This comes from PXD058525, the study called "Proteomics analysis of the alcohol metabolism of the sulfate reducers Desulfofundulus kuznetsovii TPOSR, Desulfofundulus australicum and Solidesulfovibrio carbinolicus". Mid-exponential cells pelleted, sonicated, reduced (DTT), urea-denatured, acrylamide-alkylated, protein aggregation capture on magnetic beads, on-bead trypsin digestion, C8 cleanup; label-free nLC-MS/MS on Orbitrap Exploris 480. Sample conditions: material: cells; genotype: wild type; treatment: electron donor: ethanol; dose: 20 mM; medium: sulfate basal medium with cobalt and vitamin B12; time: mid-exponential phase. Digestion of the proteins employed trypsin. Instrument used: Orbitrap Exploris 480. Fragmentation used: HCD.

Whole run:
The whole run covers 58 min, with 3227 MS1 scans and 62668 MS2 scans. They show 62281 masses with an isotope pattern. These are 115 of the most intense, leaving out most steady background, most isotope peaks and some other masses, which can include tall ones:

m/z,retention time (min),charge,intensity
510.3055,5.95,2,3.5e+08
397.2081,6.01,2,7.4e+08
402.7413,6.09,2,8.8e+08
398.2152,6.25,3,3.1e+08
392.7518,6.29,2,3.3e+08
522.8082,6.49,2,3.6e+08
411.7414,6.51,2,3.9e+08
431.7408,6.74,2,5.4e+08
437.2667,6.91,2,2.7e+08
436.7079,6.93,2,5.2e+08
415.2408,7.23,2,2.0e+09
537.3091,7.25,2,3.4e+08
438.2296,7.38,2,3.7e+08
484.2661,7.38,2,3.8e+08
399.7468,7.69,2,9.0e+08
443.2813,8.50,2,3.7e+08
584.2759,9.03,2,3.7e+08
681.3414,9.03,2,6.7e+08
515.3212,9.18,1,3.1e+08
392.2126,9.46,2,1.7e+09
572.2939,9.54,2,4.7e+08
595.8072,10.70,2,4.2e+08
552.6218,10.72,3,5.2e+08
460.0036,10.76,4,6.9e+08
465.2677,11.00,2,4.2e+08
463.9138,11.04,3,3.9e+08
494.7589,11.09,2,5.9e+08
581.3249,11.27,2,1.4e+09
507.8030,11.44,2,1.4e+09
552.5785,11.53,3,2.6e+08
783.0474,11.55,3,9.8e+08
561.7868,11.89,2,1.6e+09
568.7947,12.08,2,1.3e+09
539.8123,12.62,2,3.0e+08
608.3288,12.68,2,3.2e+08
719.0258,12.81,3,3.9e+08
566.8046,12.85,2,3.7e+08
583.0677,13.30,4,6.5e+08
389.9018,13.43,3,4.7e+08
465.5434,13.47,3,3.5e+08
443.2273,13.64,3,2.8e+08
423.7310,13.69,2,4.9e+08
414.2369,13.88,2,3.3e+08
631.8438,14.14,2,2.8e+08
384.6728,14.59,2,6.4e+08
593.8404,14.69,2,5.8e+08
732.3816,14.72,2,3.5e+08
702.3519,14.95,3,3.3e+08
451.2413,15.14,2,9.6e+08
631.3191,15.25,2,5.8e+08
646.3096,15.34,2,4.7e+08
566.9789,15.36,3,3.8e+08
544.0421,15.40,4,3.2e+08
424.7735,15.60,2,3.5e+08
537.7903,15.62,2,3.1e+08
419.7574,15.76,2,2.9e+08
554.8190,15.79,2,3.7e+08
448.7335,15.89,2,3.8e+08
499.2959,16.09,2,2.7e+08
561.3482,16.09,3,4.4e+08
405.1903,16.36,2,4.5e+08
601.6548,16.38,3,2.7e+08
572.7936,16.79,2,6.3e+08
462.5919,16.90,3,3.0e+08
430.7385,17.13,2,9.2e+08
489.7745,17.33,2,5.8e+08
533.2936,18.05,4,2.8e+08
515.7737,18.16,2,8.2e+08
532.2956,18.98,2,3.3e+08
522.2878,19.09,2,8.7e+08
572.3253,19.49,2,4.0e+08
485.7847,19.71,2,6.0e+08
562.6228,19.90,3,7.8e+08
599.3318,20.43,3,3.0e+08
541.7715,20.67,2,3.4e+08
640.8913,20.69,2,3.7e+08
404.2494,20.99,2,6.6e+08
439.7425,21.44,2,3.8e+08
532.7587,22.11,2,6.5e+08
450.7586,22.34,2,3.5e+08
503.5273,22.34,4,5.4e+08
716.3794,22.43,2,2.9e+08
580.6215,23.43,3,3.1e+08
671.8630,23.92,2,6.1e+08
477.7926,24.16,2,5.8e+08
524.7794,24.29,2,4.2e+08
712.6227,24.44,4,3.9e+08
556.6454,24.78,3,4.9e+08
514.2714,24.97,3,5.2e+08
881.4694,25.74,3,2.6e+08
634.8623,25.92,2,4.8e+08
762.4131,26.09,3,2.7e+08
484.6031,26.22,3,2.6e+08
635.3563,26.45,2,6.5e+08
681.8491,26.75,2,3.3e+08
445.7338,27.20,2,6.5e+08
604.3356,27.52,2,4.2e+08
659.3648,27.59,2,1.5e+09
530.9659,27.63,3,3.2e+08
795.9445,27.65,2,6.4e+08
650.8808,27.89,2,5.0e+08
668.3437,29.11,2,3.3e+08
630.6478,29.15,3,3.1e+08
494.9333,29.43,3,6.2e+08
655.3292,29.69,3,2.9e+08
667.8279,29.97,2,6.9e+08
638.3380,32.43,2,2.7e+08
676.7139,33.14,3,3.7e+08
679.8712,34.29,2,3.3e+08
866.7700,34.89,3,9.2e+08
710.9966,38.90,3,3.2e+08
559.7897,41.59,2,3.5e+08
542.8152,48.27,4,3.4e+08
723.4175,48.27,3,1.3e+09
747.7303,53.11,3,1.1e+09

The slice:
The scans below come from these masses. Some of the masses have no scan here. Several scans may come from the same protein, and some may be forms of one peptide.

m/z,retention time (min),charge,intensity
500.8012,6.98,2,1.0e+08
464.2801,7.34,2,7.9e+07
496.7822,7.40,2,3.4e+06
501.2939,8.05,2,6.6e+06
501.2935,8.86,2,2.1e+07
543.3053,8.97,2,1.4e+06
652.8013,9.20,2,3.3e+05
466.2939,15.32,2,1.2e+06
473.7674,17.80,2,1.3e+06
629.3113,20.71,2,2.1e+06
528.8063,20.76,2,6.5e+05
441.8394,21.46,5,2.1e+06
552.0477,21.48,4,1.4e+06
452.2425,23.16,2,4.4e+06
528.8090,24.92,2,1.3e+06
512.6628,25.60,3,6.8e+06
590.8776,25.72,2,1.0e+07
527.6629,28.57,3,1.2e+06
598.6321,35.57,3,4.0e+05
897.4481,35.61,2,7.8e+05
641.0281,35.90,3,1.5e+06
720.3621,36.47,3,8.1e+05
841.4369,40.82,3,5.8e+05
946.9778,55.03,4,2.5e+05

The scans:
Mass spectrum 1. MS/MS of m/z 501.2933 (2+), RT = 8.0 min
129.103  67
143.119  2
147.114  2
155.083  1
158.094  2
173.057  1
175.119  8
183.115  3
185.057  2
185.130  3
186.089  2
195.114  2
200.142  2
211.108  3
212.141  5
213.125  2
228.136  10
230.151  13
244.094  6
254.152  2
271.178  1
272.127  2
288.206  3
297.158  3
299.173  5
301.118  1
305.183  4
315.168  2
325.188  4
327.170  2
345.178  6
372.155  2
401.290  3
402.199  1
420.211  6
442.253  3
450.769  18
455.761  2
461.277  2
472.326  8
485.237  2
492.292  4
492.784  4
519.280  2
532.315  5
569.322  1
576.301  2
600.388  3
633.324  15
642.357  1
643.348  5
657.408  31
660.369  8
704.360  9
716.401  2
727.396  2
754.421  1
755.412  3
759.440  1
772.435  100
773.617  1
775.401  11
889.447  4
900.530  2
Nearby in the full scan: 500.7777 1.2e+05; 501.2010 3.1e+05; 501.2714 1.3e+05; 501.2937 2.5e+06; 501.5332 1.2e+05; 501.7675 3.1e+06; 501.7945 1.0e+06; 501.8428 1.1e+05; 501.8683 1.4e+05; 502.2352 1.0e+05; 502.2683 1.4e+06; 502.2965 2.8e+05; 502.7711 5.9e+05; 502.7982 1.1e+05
Best match: TKN[Deamidated]GQAILR [very high]
Peak identities: y1 +R at 175.119, y2 +L at 288.206, y3 +I at 401.290, y4 +A at 472.326, y5 +Q at 600.388, y6 +G at 657.408, y7 +N[Deamidated] at 772.435, y8 +K at 900.530, y8 2+ at 450.769, b2 +TK at 230.151, b3 +N[Deamidated] at 345.178, b4 +G at 402.199, y1-NH3 at 158.094, y2-NH3 at 271.178, y7-NH3 at 755.412, y8-NH3 2+ at 442.253, b2-H2O at 212.141, b2-NH3 at 213.125, b3-H2O at 327.170, parent-H2O 2+ at 492.292, parent-NH3 2+ at 492.784, int. N[Deamidated]G at 173.057, int. AI at 185.130, int. GQ at 186.089, int. N[Deamidated]GQ at 301.118, int. N[Deamidated]GQA at 372.155

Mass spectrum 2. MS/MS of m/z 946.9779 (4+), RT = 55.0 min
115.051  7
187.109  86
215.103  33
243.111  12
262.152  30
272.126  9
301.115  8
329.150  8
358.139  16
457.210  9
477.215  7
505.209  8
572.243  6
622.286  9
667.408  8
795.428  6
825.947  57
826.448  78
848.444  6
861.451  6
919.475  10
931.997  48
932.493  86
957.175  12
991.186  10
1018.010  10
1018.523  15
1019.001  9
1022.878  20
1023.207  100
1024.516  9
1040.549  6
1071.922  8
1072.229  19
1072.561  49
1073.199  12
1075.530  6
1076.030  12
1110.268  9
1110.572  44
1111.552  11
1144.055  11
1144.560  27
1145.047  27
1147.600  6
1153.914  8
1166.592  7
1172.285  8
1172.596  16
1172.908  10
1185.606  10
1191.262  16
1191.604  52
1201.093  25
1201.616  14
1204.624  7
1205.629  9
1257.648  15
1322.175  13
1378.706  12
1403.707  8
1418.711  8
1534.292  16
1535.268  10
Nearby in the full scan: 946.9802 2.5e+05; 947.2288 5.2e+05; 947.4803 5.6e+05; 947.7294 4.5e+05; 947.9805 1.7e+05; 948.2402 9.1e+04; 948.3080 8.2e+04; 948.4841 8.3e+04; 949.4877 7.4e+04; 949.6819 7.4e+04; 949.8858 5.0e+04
Best match: DVGGQDFPTLLELLHDGDPDIRIFASDILGSTDSR [high]
Peak identities: y2 +SR at 262.152, y6 at 622.286, y8 +IL at 848.444, y15 2+ at 825.947, y17 2+ +PD at 931.997, y19 2+ +GD at 1018.010, y20 2+ +D at 1075.530, y21 2+ +H at 1144.055, y28 3+ at 1022.878, b2 +DV at 215.103, b3 +G at 272.126, b4 +G at 329.150, b5 +Q at 457.210, b6 +D at 572.243, y22-H2O 2+ at 1191.604, a2 at 187.109, int. GGQ at 243.111, int. GQD at 301.115, int. GGQD at 358.139, int. PTLLEL at 667.408, y15 2+ isotope at 826.448, y17 2+ isotope at 932.493, y20 2+ isotope at 1076.030, y21 2+ isotope at 1144.560

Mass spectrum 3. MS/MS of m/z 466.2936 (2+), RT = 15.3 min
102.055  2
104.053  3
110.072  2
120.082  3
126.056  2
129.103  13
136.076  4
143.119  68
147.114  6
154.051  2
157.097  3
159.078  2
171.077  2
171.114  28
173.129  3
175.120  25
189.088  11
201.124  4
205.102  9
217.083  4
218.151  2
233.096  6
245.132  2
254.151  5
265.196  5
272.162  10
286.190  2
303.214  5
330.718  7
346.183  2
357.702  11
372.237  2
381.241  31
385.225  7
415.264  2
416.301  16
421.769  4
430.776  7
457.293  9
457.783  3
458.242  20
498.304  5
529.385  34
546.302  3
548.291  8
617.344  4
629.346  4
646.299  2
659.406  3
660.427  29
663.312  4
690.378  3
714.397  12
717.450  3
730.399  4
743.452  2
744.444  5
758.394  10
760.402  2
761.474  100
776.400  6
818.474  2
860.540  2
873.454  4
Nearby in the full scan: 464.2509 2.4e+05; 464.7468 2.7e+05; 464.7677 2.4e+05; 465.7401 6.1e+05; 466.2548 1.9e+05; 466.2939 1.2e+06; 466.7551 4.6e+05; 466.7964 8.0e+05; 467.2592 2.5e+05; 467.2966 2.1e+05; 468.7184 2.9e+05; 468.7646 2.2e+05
Best match: AVTMLLKR [very high]
Peak identities: y1 +R at 175.120, y2 +K at 303.214, y3 +L at 416.301, y4 +L at 529.385, y4 2+ at 265.196, y5 +M at 660.427, y5 2+ at 330.718, y6 +T at 761.474, y6 2+ at 381.241, y7 +V at 860.540, y7 2+ at 430.776, b2 +AV at 171.114, b3 +T at 272.162, y2-NH3 at 286.190, y6-NH3 at 744.444, y6-H2O 2+ at 372.237, y7-H2O 2+ at 421.769, b3-H2O at 254.151, a2 at 143.119, parent-H2O 2+ at 457.293, parent-NH3 2+ at 457.783, int. VT-CO at 173.129, int. VT at 201.124, int. TM-CO at 205.102, int. TM at 233.096, int. ML at 245.132, int. TML at 346.183, imm. M at 104.053

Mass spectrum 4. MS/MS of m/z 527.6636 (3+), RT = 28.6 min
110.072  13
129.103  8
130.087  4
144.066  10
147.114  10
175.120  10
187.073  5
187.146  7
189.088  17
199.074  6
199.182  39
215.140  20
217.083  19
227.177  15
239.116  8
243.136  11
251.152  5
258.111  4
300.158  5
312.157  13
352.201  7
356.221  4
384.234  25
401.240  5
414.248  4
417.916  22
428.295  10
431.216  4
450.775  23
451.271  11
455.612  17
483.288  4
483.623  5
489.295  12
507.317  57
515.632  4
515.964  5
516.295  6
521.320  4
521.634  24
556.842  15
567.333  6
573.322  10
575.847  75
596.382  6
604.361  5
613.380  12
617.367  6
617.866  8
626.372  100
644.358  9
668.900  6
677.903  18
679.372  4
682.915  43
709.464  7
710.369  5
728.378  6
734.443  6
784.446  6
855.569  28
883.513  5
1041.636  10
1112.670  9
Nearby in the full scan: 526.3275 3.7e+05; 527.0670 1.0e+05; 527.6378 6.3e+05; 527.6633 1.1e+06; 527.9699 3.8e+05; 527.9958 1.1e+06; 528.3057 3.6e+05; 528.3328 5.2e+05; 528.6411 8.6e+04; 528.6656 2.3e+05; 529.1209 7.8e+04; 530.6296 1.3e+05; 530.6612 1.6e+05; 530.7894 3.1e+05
Best match: LLELAGEPSKLVAIK [very high]
Peak identities: y1 +K at 147.114, y8 at 855.569, y10 +GE at 1041.636, y10 2+ at 521.320, y11 +A at 1112.670, y11 2+ at 556.842, y12 2+ +L at 613.380, y13 2+ +E at 677.903, y14 2+ +L at 734.443, b2 +LL at 227.177, b3 +E at 356.221, y1-H2O at 129.103, y1-NH3 at 130.087, y13-H2O 2+ at 668.900, b11-H2O 2+ at 567.333, b12-NH3 2+ at 617.367, a2 at 199.182, int. AGE at 258.111, int. PSKLVA at 596.382, b12-NH3 2+ isotope at 617.866

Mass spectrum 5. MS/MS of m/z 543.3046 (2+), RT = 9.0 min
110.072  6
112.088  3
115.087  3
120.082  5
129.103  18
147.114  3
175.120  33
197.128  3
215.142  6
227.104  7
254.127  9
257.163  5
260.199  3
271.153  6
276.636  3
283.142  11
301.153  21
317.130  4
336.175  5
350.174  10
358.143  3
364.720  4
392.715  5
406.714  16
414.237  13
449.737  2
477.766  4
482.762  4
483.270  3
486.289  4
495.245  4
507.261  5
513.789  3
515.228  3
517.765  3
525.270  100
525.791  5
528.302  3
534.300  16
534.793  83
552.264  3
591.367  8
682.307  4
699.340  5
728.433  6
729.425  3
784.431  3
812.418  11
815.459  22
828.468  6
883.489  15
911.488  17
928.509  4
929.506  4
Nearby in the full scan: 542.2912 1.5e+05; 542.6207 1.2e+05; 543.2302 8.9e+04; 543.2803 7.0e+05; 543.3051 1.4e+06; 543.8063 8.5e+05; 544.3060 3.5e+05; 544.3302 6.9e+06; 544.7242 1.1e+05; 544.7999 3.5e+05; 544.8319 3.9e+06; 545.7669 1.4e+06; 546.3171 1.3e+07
Best match: NRSHGFLVR [very high]
Peak identities: y1 +R at 175.120, y5 at 591.367, y6 +H at 728.433, y6 2+ at 364.720, y7 +S at 815.459, y8 2+ +R at 486.289, b2 +NR at 271.153, b4 +SH at 495.245, b5 +G at 552.264, b5 2+ at 276.636, b6 +F at 699.340, b6 2+ at 350.174, b7 +L at 812.418, b7 2+ at 406.714, b8 +V at 911.488, y2-NH3 at 257.163, y8-NH3 2+ at 477.766, b2-NH3 at 254.127, b6-NH3 at 682.307, a7 at 784.431, a8 at 883.489, parent-H2O 2+ at 534.300, parent-NH3 2+ at 534.793, imm. H at 110.072, imm. R-NH3 at 112.088, imm. F at 120.082

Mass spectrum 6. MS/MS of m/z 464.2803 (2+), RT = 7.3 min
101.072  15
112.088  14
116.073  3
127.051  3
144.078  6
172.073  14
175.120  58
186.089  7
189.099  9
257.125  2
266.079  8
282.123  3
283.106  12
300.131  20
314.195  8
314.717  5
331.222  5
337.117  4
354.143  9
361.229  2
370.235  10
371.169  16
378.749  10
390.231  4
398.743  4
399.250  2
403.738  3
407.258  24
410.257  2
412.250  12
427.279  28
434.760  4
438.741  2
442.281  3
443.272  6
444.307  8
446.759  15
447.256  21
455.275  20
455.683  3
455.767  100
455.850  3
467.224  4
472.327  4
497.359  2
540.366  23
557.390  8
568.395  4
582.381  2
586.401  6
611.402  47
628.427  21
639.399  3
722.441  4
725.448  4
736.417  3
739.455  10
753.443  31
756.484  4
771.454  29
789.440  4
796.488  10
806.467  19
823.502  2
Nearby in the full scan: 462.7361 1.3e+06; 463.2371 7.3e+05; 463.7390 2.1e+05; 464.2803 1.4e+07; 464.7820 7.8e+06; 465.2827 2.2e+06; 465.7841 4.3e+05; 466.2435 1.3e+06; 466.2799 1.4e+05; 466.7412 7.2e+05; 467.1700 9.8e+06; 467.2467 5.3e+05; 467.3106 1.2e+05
Best match: NGQAILRR [very high]
Peak identities: y1 +R at 175.120, y2 +R at 331.222, y3 +L at 444.307, y4 +I at 557.390, y5 +A at 628.427, y5 2+ at 314.717, y6 +Q at 756.484, y6 2+ at 378.749, y7 2+ +G at 407.258, b2 +NG at 172.073, b3 +Q at 300.131, b4 +A at 371.169, b7 +ILR at 753.443, y2-NH3 at 314.195, y3-NH3 at 427.279, y4-NH3 at 540.366, y5-NH3 at 611.402, y6-NH3 at 739.455, y6-NH3 2+ at 370.235, y7-NH3 at 796.488, y7-NH3 2+ at 398.743, b3-H2O at 282.123, b3-NH3 at 283.106, b4-NH3 at 354.143, b5-NH3 at 467.224, b7-NH3 at 736.417, a2 at 144.078, a7 at 725.448, parent-H2O 2+ at 455.275, parent-NH3 2+ at 455.767, int. GQ at 186.089, int. GQA at 257.125, imm. Q at 101.072, imm. R-NH3 at 112.088

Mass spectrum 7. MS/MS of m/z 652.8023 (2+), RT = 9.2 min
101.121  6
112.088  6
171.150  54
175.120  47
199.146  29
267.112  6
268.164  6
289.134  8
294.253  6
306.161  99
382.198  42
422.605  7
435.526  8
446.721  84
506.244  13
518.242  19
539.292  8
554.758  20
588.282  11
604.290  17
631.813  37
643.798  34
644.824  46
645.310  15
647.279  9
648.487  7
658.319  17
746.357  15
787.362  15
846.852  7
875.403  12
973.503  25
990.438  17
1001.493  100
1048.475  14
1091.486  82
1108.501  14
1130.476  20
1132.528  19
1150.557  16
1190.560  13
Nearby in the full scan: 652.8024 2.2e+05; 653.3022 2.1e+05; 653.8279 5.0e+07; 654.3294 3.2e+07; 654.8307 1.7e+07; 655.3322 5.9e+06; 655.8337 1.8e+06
Best match: ELSRGDEPMDR [moderate]
Peak identities: y1 +R at 175.120, y4 +PMD at 518.242, y5 +E at 647.279, y10 2+ at 588.282, b6 at 658.319, b7 +E at 787.362, b10 +PMD at 1130.476, parent-H2O 2+ at 643.798, imm. R-NH3 at 112.088

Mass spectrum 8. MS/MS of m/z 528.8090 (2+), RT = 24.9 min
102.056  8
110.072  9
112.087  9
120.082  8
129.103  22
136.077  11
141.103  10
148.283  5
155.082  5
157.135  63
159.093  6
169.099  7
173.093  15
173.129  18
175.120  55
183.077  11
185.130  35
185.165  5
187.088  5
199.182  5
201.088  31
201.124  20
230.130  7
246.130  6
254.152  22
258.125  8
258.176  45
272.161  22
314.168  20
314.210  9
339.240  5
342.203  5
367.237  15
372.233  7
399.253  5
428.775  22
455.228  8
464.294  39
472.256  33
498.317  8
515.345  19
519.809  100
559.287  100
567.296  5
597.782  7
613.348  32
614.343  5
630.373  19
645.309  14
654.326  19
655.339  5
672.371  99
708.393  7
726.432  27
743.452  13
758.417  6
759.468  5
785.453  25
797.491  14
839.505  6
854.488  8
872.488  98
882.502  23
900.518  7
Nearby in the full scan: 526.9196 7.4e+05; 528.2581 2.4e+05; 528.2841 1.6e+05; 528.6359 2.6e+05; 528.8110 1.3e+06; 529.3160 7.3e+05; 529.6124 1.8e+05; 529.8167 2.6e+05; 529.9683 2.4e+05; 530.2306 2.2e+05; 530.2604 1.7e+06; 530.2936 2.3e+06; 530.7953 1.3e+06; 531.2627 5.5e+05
Best match: ALSLLSPAER [very high]
Peak identities: y1 +R at 175.120, y4 +PAE at 472.256, y5 +S at 559.287, y6 +L at 672.371, y7 +L at 785.453, y8 +S at 872.488, b2 +AL at 185.130, b3 +S at 272.161, b9 at 882.502, y4-NH3 at 455.228, y6-NH3 at 655.339, b3-H2O at 254.152, b4-H2O at 367.237, a2 at 157.135, parent-H2O 2+ at 519.809, int. PA-CO at 141.103, int. PA at 169.099, int. AE-CO at 173.093, int. LS-CO at 173.129, int. AE-H2O at 183.077, int. AE at 201.088, int. LS at 201.124, int. LSL at 314.210, imm. E at 102.056, imm. R-NH3 at 112.087

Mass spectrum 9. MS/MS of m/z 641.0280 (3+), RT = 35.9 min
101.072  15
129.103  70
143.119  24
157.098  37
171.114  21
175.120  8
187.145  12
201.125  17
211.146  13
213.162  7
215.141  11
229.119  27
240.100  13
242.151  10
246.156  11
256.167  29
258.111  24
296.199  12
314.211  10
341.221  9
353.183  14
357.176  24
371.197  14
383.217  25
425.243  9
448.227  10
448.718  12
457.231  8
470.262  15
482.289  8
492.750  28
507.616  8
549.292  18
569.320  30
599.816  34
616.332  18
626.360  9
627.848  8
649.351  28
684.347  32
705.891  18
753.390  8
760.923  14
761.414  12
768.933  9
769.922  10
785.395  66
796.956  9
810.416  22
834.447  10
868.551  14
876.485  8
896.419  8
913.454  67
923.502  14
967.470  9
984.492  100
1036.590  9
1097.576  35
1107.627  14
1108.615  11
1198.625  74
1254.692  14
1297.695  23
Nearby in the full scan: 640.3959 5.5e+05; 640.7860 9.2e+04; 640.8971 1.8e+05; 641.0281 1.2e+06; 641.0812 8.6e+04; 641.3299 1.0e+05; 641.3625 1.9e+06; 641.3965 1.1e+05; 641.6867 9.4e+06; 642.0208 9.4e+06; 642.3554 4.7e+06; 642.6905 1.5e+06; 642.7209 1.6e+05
Best match: VASAGPALFALLGHPSDAVK [high]
Peak identities: y6 at 616.332, y7 +H at 753.390, y8 +G at 810.416, y9 +L at 923.502, y10 +L at 1036.590, y11 +A at 1107.627, y12 +F at 1254.692, y12 2+ at 627.848, y16 2+ at 796.956, b2 +VA at 171.114, y1-H2O at 129.103, a2 at 143.119
Probable second peptide in the scan: GVVEQLVTLAQTDSVHAR [z=3] - b2 at 157.098, y1 at 175.120, y2 at 246.156, b3 at 256.167, y3 at 383.217, y4 at 482.289, y5 at 569.320, b6 at 626.360, y6 at 684.347, y7 at 785.395, y8 at 913.454, y9 at 984.492, y10 at 1097.576, y11 at 1198.625, y12 at 1297.695

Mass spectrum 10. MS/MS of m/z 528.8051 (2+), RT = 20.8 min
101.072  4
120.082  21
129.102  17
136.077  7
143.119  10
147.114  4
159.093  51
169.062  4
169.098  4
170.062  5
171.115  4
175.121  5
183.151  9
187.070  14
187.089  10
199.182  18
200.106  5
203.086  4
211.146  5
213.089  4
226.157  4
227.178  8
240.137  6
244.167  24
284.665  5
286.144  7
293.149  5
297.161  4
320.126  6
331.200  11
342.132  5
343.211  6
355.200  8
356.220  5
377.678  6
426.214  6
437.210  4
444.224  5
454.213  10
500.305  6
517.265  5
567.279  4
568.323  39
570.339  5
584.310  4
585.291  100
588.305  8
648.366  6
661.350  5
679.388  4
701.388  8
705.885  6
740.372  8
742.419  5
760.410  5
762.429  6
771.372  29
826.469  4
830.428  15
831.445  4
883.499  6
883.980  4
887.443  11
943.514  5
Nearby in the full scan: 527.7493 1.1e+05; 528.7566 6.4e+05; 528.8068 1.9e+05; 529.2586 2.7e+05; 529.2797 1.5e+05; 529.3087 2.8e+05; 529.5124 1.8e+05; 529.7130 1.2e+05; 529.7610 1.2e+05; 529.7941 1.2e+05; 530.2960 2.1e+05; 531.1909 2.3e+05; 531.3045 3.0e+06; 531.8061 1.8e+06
Relative to scan 4, the neutral mass is about 524.37 Da lighter. The peaks in common include scan 4's b2, b3 and y1. Shifted by that mass: that scan's y8 to 331.200 (y3 here), y10 to 517.265 (y5 here), y11 to 588.305 (y6 here).
Best match: LLELAGEPSK [moderate]; LLELAGESPK [very low]
Peak identities (first sequence): y1 +K at 147.114, y3 +PS at 331.200, y5 +GE at 517.265, y6 +A at 588.305, y7 +L at 701.388, y8 +E at 830.428, y9 +L at 943.514, b2 +LL at 227.178, b3 +E at 356.220, y1-H2O at 129.102, y6-NH3 2+ at 286.144, a2 at 199.182
Probable second peptide in the scan: GLFGDPQPAR [z=2] - b2 at 171.115, y1 at 175.121, y3 at 343.211, y5 at 568.323, y7 at 740.372, y8 at 887.443

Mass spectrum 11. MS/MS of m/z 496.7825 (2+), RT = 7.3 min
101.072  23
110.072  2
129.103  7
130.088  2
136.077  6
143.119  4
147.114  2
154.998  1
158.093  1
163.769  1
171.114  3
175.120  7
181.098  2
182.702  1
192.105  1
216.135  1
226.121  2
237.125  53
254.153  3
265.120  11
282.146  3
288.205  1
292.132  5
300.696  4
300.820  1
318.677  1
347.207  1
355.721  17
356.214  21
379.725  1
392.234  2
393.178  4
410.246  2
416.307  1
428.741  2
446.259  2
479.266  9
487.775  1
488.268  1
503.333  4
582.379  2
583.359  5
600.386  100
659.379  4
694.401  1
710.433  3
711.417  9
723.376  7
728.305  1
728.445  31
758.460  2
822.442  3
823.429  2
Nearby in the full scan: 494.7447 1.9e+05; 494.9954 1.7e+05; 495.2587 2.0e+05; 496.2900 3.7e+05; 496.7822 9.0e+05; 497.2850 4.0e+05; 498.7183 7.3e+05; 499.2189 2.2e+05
Best match: TYQPSKIR [very high]
Peak identities: y1 +R at 175.120, y2 +I at 288.205, y4 +SK at 503.333, y5 +P at 600.386, y5 2+ at 300.696, y6 +Q at 728.445, y7 2+ +Y at 446.259, b2 +TY at 265.120, b3 +Q at 393.178, y1-NH3 at 158.093, y5-H2O at 582.379, y5-NH3 at 583.359, y6-H2O at 710.433, y6-NH3 at 711.417, y6-H2O 2+ at 355.721, y6-NH3 2+ at 356.214, a2 at 237.125, parent-H2O 2+ at 487.775, parent-NH3 2+ at 488.268, int. SK at 216.135, int. QP at 226.121, int. YQ at 292.132, imm. Q at 101.072, imm. Y at 136.077

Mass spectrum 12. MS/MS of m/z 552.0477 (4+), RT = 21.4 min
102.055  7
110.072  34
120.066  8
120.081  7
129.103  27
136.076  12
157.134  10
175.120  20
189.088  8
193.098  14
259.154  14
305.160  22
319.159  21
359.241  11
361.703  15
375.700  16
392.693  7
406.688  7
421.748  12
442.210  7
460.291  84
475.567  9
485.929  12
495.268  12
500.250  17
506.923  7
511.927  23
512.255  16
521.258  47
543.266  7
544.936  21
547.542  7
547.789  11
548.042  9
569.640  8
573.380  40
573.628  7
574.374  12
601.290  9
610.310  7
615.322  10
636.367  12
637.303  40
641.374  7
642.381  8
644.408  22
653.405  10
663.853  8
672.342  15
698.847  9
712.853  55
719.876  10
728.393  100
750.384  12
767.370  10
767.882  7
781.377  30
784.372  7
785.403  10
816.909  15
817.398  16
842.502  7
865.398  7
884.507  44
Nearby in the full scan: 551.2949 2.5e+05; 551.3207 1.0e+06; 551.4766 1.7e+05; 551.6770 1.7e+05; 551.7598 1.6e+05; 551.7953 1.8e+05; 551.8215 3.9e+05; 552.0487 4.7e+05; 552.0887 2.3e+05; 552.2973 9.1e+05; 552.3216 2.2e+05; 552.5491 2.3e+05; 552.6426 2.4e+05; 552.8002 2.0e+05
Best match: LDRDHLPERYEHAITALR [very high]
Peak identities: y1 +R at 175.120, y3 +AL at 359.241, y4 +T at 460.291, y5 +I at 573.380, y6 +A at 644.408, y12 2+ at 728.393, y12 3+ at 485.929, b4 at 500.250, b5 +H at 637.303, b5 2+ at 319.159, b6 +L at 750.384, b6 2+ at 375.700, b11 2+ at 712.853, b11 3+ at 475.567, b12 2+ +H at 781.377, b12 3+ at 521.258, b13 2+ +A at 816.909, b13 3+ at 544.936, y12-NH3 2+ at 719.876, parent-H2O 4+ at 547.542, parent-NH3 4+ at 547.789, imm. E at 102.055, imm. H at 110.072, imm. Y at 136.076, parent-NH3 4+ isotope at 548.042

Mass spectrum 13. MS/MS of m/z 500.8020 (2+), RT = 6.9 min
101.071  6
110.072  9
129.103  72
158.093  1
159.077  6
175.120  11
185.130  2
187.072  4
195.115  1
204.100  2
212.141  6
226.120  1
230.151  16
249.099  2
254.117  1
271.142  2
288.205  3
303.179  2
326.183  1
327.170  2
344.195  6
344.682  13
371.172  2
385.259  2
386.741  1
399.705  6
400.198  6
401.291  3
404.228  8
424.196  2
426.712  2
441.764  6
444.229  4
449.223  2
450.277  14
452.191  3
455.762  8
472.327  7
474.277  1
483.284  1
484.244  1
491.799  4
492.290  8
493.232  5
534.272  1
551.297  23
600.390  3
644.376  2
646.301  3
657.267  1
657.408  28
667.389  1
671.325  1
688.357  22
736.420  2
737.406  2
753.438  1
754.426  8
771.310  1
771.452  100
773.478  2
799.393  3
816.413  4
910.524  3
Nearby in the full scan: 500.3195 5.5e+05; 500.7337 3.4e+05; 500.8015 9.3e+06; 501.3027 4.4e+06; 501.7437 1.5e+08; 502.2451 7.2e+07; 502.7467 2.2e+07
Against scan 1, the neutral mass is about 0.98 Da lighter. Shared peaks include that scan's b2, y1, y2, y3, y4, y5 and y6. Moved by the same mass, divided by the ion's charge: scan 1's b3 to 344.195, y7 to 771.452, y8 2+ to 450.277.
Best match: TKNGQAILR [very high]
Peak identities: y1 +R at 175.120, y2 +L at 288.205, y3 +I at 401.291, y4 +A at 472.327, y5 +Q at 600.390, y6 +G at 657.408, y7 +N at 771.452, y8 2+ +K at 450.277, b2 +TK at 230.151, b3 +N at 344.195, y1-NH3 at 158.093, y7-NH3 at 754.426, y8-NH3 2+ at 441.764, b2-H2O at 212.141, b3-H2O at 326.183, b3-NH3 at 327.170, parent-H2O 2+ at 491.799, parent-NH3 2+ at 492.290, int. AI at 185.130, int. NGQA at 371.172, imm. Q at 101.071
Probable second peptide in the scan: DAQHFTQR [z=2] - b2 at 187.072, y2 at 303.179, y3 at 404.228, b4 at 452.191, y4 at 551.297, y5 at 688.357, y6 at 816.413

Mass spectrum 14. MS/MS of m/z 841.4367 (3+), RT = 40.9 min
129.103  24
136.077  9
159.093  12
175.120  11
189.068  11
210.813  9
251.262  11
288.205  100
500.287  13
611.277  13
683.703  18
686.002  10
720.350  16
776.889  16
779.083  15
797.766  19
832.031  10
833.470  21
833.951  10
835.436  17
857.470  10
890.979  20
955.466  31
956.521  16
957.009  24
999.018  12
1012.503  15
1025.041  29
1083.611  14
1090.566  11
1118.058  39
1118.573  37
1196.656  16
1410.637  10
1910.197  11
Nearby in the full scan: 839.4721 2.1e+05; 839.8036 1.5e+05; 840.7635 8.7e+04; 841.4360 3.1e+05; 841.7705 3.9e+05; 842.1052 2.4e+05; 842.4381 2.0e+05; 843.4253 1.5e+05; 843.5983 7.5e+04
Best match: MGVGEHMDIIREALIDEIPDIR [very high]
Peak identities: y1 +R at 175.120, y2 +I at 288.205, y4 +PD at 500.287, y9 at 1083.611, y16 2+ at 956.521, y17 2+ +H at 1025.041, b2 +MG at 189.068, b13 2+ at 720.350, b14 2+ +L at 776.889, b17 2+ +IDE at 955.466, b20 2+ +IPD at 1118.058, parent-H2O 3+ at 835.436

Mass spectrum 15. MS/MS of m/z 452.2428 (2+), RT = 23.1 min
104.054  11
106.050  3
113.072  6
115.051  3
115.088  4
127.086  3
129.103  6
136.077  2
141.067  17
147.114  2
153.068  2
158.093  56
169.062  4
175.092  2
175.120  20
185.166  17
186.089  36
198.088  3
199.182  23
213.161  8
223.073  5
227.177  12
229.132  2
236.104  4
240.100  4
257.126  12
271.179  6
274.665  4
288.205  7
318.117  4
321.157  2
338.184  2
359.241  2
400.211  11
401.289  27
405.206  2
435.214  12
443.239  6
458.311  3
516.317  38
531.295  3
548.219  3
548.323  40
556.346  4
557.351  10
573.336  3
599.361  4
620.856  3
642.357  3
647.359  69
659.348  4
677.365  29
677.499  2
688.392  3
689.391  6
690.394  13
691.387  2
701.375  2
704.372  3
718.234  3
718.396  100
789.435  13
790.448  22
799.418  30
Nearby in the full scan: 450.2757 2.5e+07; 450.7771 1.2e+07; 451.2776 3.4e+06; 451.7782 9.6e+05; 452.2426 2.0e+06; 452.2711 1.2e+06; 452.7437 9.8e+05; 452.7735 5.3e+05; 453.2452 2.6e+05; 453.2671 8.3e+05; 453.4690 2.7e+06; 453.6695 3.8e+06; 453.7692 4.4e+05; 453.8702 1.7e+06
Best match: NAAMDILR [very high]
Peak identities: y1 +R at 175.120, y2 +L at 288.205, y3 +I at 401.289, y4 +D at 516.317, y5 +M at 647.359, y6 +A at 718.396, y7 +A at 789.435, b2 +NA at 186.089, b3 +A at 257.126, y2-NH3 at 271.179, y6-NH3 at 701.375, b2-NH3 at 169.062, b3-NH3 at 240.100, a2 at 158.093, a3 at 229.132, parent-H2O 2+ at 443.239, int. IL-CO at 199.182, int. IL at 227.177, int. AMD at 318.117, imm. M at 104.054

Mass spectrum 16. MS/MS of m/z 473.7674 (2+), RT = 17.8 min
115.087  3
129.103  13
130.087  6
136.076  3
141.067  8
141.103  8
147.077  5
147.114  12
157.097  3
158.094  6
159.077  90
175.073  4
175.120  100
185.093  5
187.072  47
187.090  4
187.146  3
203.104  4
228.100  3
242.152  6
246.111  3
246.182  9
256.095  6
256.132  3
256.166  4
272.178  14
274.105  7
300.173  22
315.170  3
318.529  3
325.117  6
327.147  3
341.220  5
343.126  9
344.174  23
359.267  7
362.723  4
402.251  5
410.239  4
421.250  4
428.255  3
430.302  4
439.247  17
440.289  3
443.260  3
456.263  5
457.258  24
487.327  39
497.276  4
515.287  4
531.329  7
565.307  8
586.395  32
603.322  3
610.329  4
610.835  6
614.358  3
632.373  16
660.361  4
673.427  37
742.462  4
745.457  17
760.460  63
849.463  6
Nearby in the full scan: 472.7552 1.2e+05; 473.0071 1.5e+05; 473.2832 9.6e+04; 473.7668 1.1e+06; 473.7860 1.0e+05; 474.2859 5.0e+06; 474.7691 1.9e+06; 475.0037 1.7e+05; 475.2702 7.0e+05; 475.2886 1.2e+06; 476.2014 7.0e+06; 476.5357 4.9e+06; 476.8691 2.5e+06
Best match: DASSVGALVK [very high]
Peak identities: y1 +K at 147.114, y2 +V at 246.182, y3 +L at 359.267, y4 +A at 430.302, y5 +G at 487.327, y6 +V at 586.395, y7 +S at 673.427, y8 +S at 760.460, b2 +DA at 187.072, b3 +S at 274.105, y1-H2O at 129.103, y1-NH3 at 130.087, b3-H2O at 256.095, b4-H2O at 343.126, a2 at 159.077, a3 at 246.111, int. SS-CO at 147.077, int. VG at 157.097, int. SS at 175.073, int. GAL at 242.152, int. SVGA at 315.170, int. VGAL at 341.220

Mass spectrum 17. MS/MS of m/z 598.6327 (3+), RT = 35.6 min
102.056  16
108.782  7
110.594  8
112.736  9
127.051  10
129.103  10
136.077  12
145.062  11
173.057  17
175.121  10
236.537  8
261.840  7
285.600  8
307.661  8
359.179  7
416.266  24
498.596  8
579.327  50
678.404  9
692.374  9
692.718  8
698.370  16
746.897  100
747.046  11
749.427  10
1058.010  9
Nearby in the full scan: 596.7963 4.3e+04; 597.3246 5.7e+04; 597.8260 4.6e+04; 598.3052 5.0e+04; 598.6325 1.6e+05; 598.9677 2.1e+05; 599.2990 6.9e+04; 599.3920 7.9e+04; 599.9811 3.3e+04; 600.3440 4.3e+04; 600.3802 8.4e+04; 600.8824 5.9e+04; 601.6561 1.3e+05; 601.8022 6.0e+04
Best match: GDEPMDRLMAVYALGR [very high]
Peak identities: y1 +R at 175.121, y4 +ALG at 416.266, y5 +Y at 579.327, y6 +V at 678.404, y7 +A at 749.427, y12 2+ at 698.370, y13 2+ +P at 746.897, b2 +GD at 173.057, a2 at 145.062, imm. E at 102.056, imm. Y at 136.077

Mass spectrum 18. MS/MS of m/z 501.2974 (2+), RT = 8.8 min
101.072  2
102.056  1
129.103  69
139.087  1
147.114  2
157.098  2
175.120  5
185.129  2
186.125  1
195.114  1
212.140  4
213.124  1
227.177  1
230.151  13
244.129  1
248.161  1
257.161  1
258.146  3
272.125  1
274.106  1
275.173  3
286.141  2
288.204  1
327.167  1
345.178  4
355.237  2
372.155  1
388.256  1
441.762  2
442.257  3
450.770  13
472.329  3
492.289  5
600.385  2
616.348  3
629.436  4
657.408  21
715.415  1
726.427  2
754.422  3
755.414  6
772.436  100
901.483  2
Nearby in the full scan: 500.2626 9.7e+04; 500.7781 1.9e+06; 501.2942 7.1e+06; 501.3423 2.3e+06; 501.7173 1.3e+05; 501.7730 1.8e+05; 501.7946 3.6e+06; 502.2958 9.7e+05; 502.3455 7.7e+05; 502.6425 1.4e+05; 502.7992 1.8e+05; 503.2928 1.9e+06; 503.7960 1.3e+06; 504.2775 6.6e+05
Same precursor as scan 1. Recurring here: that scan's b3, y1, y2, y4, y5, y6, y7 and y8 2+.
Best match: TKN[Deamidated]GQAILR [high]
Peak identities: y1 +R at 175.120, y2 +L at 288.204, y4 +AI at 472.329, y5 +Q at 600.385, y6 +G at 657.408, y7 +N[Deamidated] at 772.436, y8 2+ +K at 450.770, b2 +TK at 230.151, b3 +N[Deamidated] at 345.178, y7-NH3 at 755.414, y8-NH3 2+ at 442.257, b2-H2O at 212.140, b2-NH3 at 213.124, b3-H2O at 327.167, parent-H2O 2+ at 492.289, int. AI at 185.129, int. IL at 227.177, int. KN[Deamidated] at 244.129, int. N[Deamidated]GQA at 372.155, imm. Q at 101.072

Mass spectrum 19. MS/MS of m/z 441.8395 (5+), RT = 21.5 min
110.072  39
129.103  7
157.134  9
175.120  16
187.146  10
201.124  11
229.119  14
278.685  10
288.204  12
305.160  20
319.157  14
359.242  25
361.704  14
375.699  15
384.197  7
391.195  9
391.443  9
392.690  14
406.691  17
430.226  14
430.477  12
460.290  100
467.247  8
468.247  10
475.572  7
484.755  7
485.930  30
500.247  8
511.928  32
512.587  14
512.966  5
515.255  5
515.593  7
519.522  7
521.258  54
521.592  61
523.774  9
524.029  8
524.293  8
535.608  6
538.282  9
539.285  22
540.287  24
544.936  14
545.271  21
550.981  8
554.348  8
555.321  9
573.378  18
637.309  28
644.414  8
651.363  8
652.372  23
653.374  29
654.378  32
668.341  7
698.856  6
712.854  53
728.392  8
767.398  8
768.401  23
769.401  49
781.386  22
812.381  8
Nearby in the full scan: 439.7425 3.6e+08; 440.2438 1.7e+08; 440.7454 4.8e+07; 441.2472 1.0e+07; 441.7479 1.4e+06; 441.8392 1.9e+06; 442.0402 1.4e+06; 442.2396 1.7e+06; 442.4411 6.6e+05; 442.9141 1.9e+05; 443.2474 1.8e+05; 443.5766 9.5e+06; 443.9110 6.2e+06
Same neutral mass as scan 12, at another charge and at about the same time. Shared peaks include scan 12's b13 3+, y1, y3, y4, y5, y6, y12 2+ and y12 3+.
Best match: LDRDHLPERYEHAITALR [very high]
Peak identities: y1 +R at 175.120, y2 +L at 288.204, y3 +A at 359.242, y4 +T at 460.290, y5 +I at 573.378, y6 +A at 644.414, y12 2+ at 728.392, y12 3+ at 485.930, b2 +LD at 229.119, b4 +RD at 500.247, b5 +H at 637.309, b5 2+ at 319.157, b6 2+ +L at 375.699, b11 2+ at 712.854, b11 3+ at 475.572, b12 2+ +H at 781.386, b12 3+ at 521.258, b13 3+ +A at 544.936, a2 at 201.124, imm. H at 110.072, b12 3+ isotope at 521.592, b13 3+ isotope at 545.271

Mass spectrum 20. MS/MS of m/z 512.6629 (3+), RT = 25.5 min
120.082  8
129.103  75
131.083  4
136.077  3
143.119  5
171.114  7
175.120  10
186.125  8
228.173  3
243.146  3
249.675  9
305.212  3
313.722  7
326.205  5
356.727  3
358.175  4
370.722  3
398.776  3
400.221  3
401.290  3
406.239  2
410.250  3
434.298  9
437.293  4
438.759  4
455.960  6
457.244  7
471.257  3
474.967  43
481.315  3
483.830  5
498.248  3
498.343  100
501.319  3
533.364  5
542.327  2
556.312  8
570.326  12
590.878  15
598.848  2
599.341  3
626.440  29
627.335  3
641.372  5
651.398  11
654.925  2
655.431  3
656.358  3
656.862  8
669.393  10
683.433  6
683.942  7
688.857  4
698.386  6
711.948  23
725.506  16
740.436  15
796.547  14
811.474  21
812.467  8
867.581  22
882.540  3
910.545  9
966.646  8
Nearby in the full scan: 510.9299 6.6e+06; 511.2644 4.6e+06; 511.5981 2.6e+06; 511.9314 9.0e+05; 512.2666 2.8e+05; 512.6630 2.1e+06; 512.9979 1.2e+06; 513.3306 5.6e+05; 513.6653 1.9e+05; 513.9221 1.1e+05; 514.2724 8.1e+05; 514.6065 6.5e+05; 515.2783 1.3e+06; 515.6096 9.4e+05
Best match: LGGKDVVAAVKPLLR [very high]
Peak identities: y1 +R at 175.120, y3 +LL at 401.290, y4 +P at 498.343, y4 2+ at 249.675, y5 +K at 626.440, y5 2+ at 313.722, y6 +V at 725.506, y7 +A at 796.547, y7 2+ at 398.776, y8 +A at 867.581, y8 2+ at 434.298, y9 +V at 966.646, y9 2+ at 483.830, y10 2+ +V at 533.364, y11 2+ +D at 590.878, y12 2+ +K at 654.925, y13 2+ +G at 683.433, y13 3+ at 455.960, y14 2+ +G at 711.948, y14 3+ at 474.967, b2 +LG at 171.114, b5 +GKD at 471.257, b6 +V at 570.326, b7 +V at 669.393, b8 +A at 740.436, b8 2+ at 370.722, b9 +A at 811.474, b9 2+ at 406.239, b10 +V at 910.545, y4-NH3 at 481.315, y5-NH3 2+ at 305.212, a2 at 143.119, a10 at 882.540, int. GK at 186.125, int. VK at 228.173, int. GGK at 243.146, int. GGKD at 358.175, int. GKDV at 400.221, y12 2+ isotope at 655.431

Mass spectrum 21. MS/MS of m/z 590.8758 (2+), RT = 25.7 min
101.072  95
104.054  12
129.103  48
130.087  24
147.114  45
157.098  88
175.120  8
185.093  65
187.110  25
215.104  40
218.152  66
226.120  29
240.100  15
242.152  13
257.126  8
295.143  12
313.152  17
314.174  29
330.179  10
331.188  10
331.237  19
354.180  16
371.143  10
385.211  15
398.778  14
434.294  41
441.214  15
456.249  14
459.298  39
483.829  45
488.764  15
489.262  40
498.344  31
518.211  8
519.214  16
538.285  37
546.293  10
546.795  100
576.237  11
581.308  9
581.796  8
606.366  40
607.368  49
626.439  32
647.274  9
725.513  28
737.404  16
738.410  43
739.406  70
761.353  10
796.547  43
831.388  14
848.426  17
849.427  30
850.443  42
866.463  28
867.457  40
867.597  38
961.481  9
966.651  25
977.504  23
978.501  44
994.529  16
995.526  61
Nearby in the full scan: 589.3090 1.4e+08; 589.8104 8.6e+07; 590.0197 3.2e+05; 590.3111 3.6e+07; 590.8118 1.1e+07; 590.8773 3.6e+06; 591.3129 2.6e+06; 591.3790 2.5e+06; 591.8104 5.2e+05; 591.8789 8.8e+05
Against scan 20, the neutral mass is about 355.23 Da lighter. The peaks in common include scan 20's y4, y5, y6, y7, y7 2+, y8 2+, y9 and y9 2+. Moved by the same mass: that scan's b8 to 385.211 (b4 here), b9 to 456.249 (b5 here).
Best match: DVVAAVKPLLR [very high]
Peak identities: y1 +R at 175.120, y4 +PLL at 498.344, y5 +K at 626.439, y6 +V at 725.513, y7 +A at 796.547, y7 2+ at 398.778, y8 2+ +A at 434.294, y9 +V at 966.651, y9 2+ at 483.829, b2 +DV at 215.104, b3 +V at 314.174, b4 +A at 385.211, b5 +A at 456.249, a2 at 187.110, int. VAA at 242.152
Probable second peptide in the scan: SPQQMFGALAK [z=2] - y1 at 147.114, b2 at 185.093, y2 at 218.152, b3 at 313.152, y3 at 331.237, b4 at 441.214, y5 at 459.298, y6 at 606.366, y7 at 737.404

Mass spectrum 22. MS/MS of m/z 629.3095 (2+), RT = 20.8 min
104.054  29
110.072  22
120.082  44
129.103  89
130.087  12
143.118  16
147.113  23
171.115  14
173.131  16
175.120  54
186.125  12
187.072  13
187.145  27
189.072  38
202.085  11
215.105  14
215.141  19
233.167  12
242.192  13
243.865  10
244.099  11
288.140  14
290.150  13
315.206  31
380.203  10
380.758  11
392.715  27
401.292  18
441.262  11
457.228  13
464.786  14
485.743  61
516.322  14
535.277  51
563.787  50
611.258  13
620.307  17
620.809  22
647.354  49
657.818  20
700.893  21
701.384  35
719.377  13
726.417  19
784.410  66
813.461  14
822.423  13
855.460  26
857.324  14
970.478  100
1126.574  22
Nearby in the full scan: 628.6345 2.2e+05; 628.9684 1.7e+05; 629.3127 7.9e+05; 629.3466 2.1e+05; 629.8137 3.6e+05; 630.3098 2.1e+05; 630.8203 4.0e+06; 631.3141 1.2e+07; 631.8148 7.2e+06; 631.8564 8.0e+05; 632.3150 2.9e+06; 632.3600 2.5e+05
Best match: MGVGEHMDIIR [very high]
Peak identities: y1 +R at 175.120, y3 +II at 401.292, y4 +D at 516.322, y5 +M at 647.354, y6 +H at 784.410, y6 2+ at 392.715, y7 2+ +E at 457.228, y8 +G at 970.478, y8 2+ at 485.743, y9 2+ +V at 535.277, y10 +G at 1126.574, y10 2+ at 563.787, b2 +MG at 189.072, b3 +V at 288.140, b6 +GEH at 611.258, b8 +MD at 857.324, parent-H2O 2+ at 620.307, int. GE at 187.072, imm. M at 104.054, imm. H at 110.072, parent-H2O 2+ isotope at 620.809

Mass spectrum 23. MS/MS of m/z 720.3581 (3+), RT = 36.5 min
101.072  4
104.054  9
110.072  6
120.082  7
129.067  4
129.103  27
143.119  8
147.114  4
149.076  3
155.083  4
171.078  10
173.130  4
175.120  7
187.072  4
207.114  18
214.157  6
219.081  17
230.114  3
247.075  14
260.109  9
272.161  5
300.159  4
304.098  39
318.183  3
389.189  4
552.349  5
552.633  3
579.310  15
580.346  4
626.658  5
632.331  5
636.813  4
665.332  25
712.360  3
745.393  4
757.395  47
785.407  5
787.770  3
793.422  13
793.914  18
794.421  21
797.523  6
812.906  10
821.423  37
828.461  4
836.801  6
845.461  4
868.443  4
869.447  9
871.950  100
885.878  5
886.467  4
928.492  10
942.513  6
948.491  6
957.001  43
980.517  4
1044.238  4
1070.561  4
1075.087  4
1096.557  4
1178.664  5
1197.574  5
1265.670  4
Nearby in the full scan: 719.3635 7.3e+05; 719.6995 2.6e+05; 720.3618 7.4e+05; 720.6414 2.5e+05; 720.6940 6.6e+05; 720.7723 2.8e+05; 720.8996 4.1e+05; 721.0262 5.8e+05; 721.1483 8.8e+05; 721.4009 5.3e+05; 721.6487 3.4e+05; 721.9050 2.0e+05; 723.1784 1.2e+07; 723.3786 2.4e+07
Best match: DMGLTQALGDALRQGEEAQR [high]
Peak identities: y1 +R at 175.120, y10 2+ at 579.310, y12 2+ +GD at 665.332, y14 2+ +AL at 757.395, y15 2+ +Q at 821.423, y16 2+ +T at 871.950, y17 2+ +L at 928.492, y18 2+ +G at 957.001, b2 +DM at 247.075, b3 +G at 304.098, y15-NH3 2+ at 812.906, y18-NH3 2+ at 948.491, a2 at 219.081, int. DA at 187.072, int. TQ at 230.114, int. GLT at 272.161, int. DAL at 300.159, imm. Q at 101.072, imm. M at 104.054

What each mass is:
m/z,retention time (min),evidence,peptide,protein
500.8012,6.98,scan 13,TKNGQAILR,rpmH
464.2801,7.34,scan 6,NGQAILRR,rpmH
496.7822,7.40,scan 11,TYQPSKIR,rpmH
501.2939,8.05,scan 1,TKN[Deamidated]GQAILR,rpmH
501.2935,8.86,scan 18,TKN[Deamidated]GQAILR,rpmH
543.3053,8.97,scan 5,NRSHGFLVR,rpmH
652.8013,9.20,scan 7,ELSRGDEPMDR (uncertain),"PBS lyase (A0A4P6HI03), if the peptide is right"
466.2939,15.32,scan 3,AVTMLLKR,PBS lyase (A0A4P6HI03)
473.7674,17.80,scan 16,DASSVGALVK,PBS lyase (A0A4P6HI03)
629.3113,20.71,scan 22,MGVGEHMDIIR,PBS lyase (A0A4P6HI03)
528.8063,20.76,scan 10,LLELAGEPSK (uncertain),"PBS lyase (A0A4P6HI03), if the peptide is right"
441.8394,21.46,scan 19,LDRDHLPERYEHAITALR,PBS lyase (A0A4P6HI03)
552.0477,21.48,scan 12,LDRDHLPERYEHAITALR,PBS lyase (A0A4P6HI03)
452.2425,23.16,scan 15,NAAMDILR,PBS lyase (A0A4P6HI03)
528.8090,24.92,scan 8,ALSLLSPAER,PBS lyase (A0A4P6HI03)
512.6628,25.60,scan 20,LGGKDVVAAVKPLLR,PBS lyase (A0A4P6HI03)
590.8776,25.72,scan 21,DVVAAVKPLLR,PBS lyase (A0A4P6HI03)
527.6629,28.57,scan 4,LLELAGEPSKLVAIK,PBS lyase (A0A4P6HI03)
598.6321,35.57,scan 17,GDEPMDRLMAVYALGR,PBS lyase (A0A4P6HI03)
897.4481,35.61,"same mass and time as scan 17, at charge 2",GDEPMDRLMAVYALGR,PBS lyase (A0A4P6HI03)
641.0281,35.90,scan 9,VASAGPALFALLGHPSDAVK,PBS lyase (A0A4P6HI03)
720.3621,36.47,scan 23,DMGLTQALGDALRQGEEAQR,PBS lyase (A0A4P6HI03)
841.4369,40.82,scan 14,MGVGEHMDIIREALIDEIPDIR,PBS lyase (A0A4P6HI03)
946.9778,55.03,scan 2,DVGGQDFPTLLELLHDGDPDIRIFASDILGSTDSR,PBS lyase (A0A4P6HI03)

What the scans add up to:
- Scans 1, 5, 6, 11, 13 and 18: 4 peptides of Large ribosomal subunit protein bL34 (rpmH, A0A4P6HLN0, Solidesulfovibrio carbinolicus). These scans cover residues 5-12, 14-22 and 25-34 of its 45 residues.
- Scans 2, 3, 4, 8, 9, 12, 14, 15, 16, 17, 19, 20, 21, 22 and 23: 14 peptides of PBS lyase (C3Y92_05185, A0A4P6HI03, Solidesulfovibrio carbinolicus). These scans cover residues 60-74, 82-124, 185-194, 219-226, 250-259, 304-341, 416-435, 460-497 and 580-594 of its 640 residues. Scans 7 and 10 may belong here too.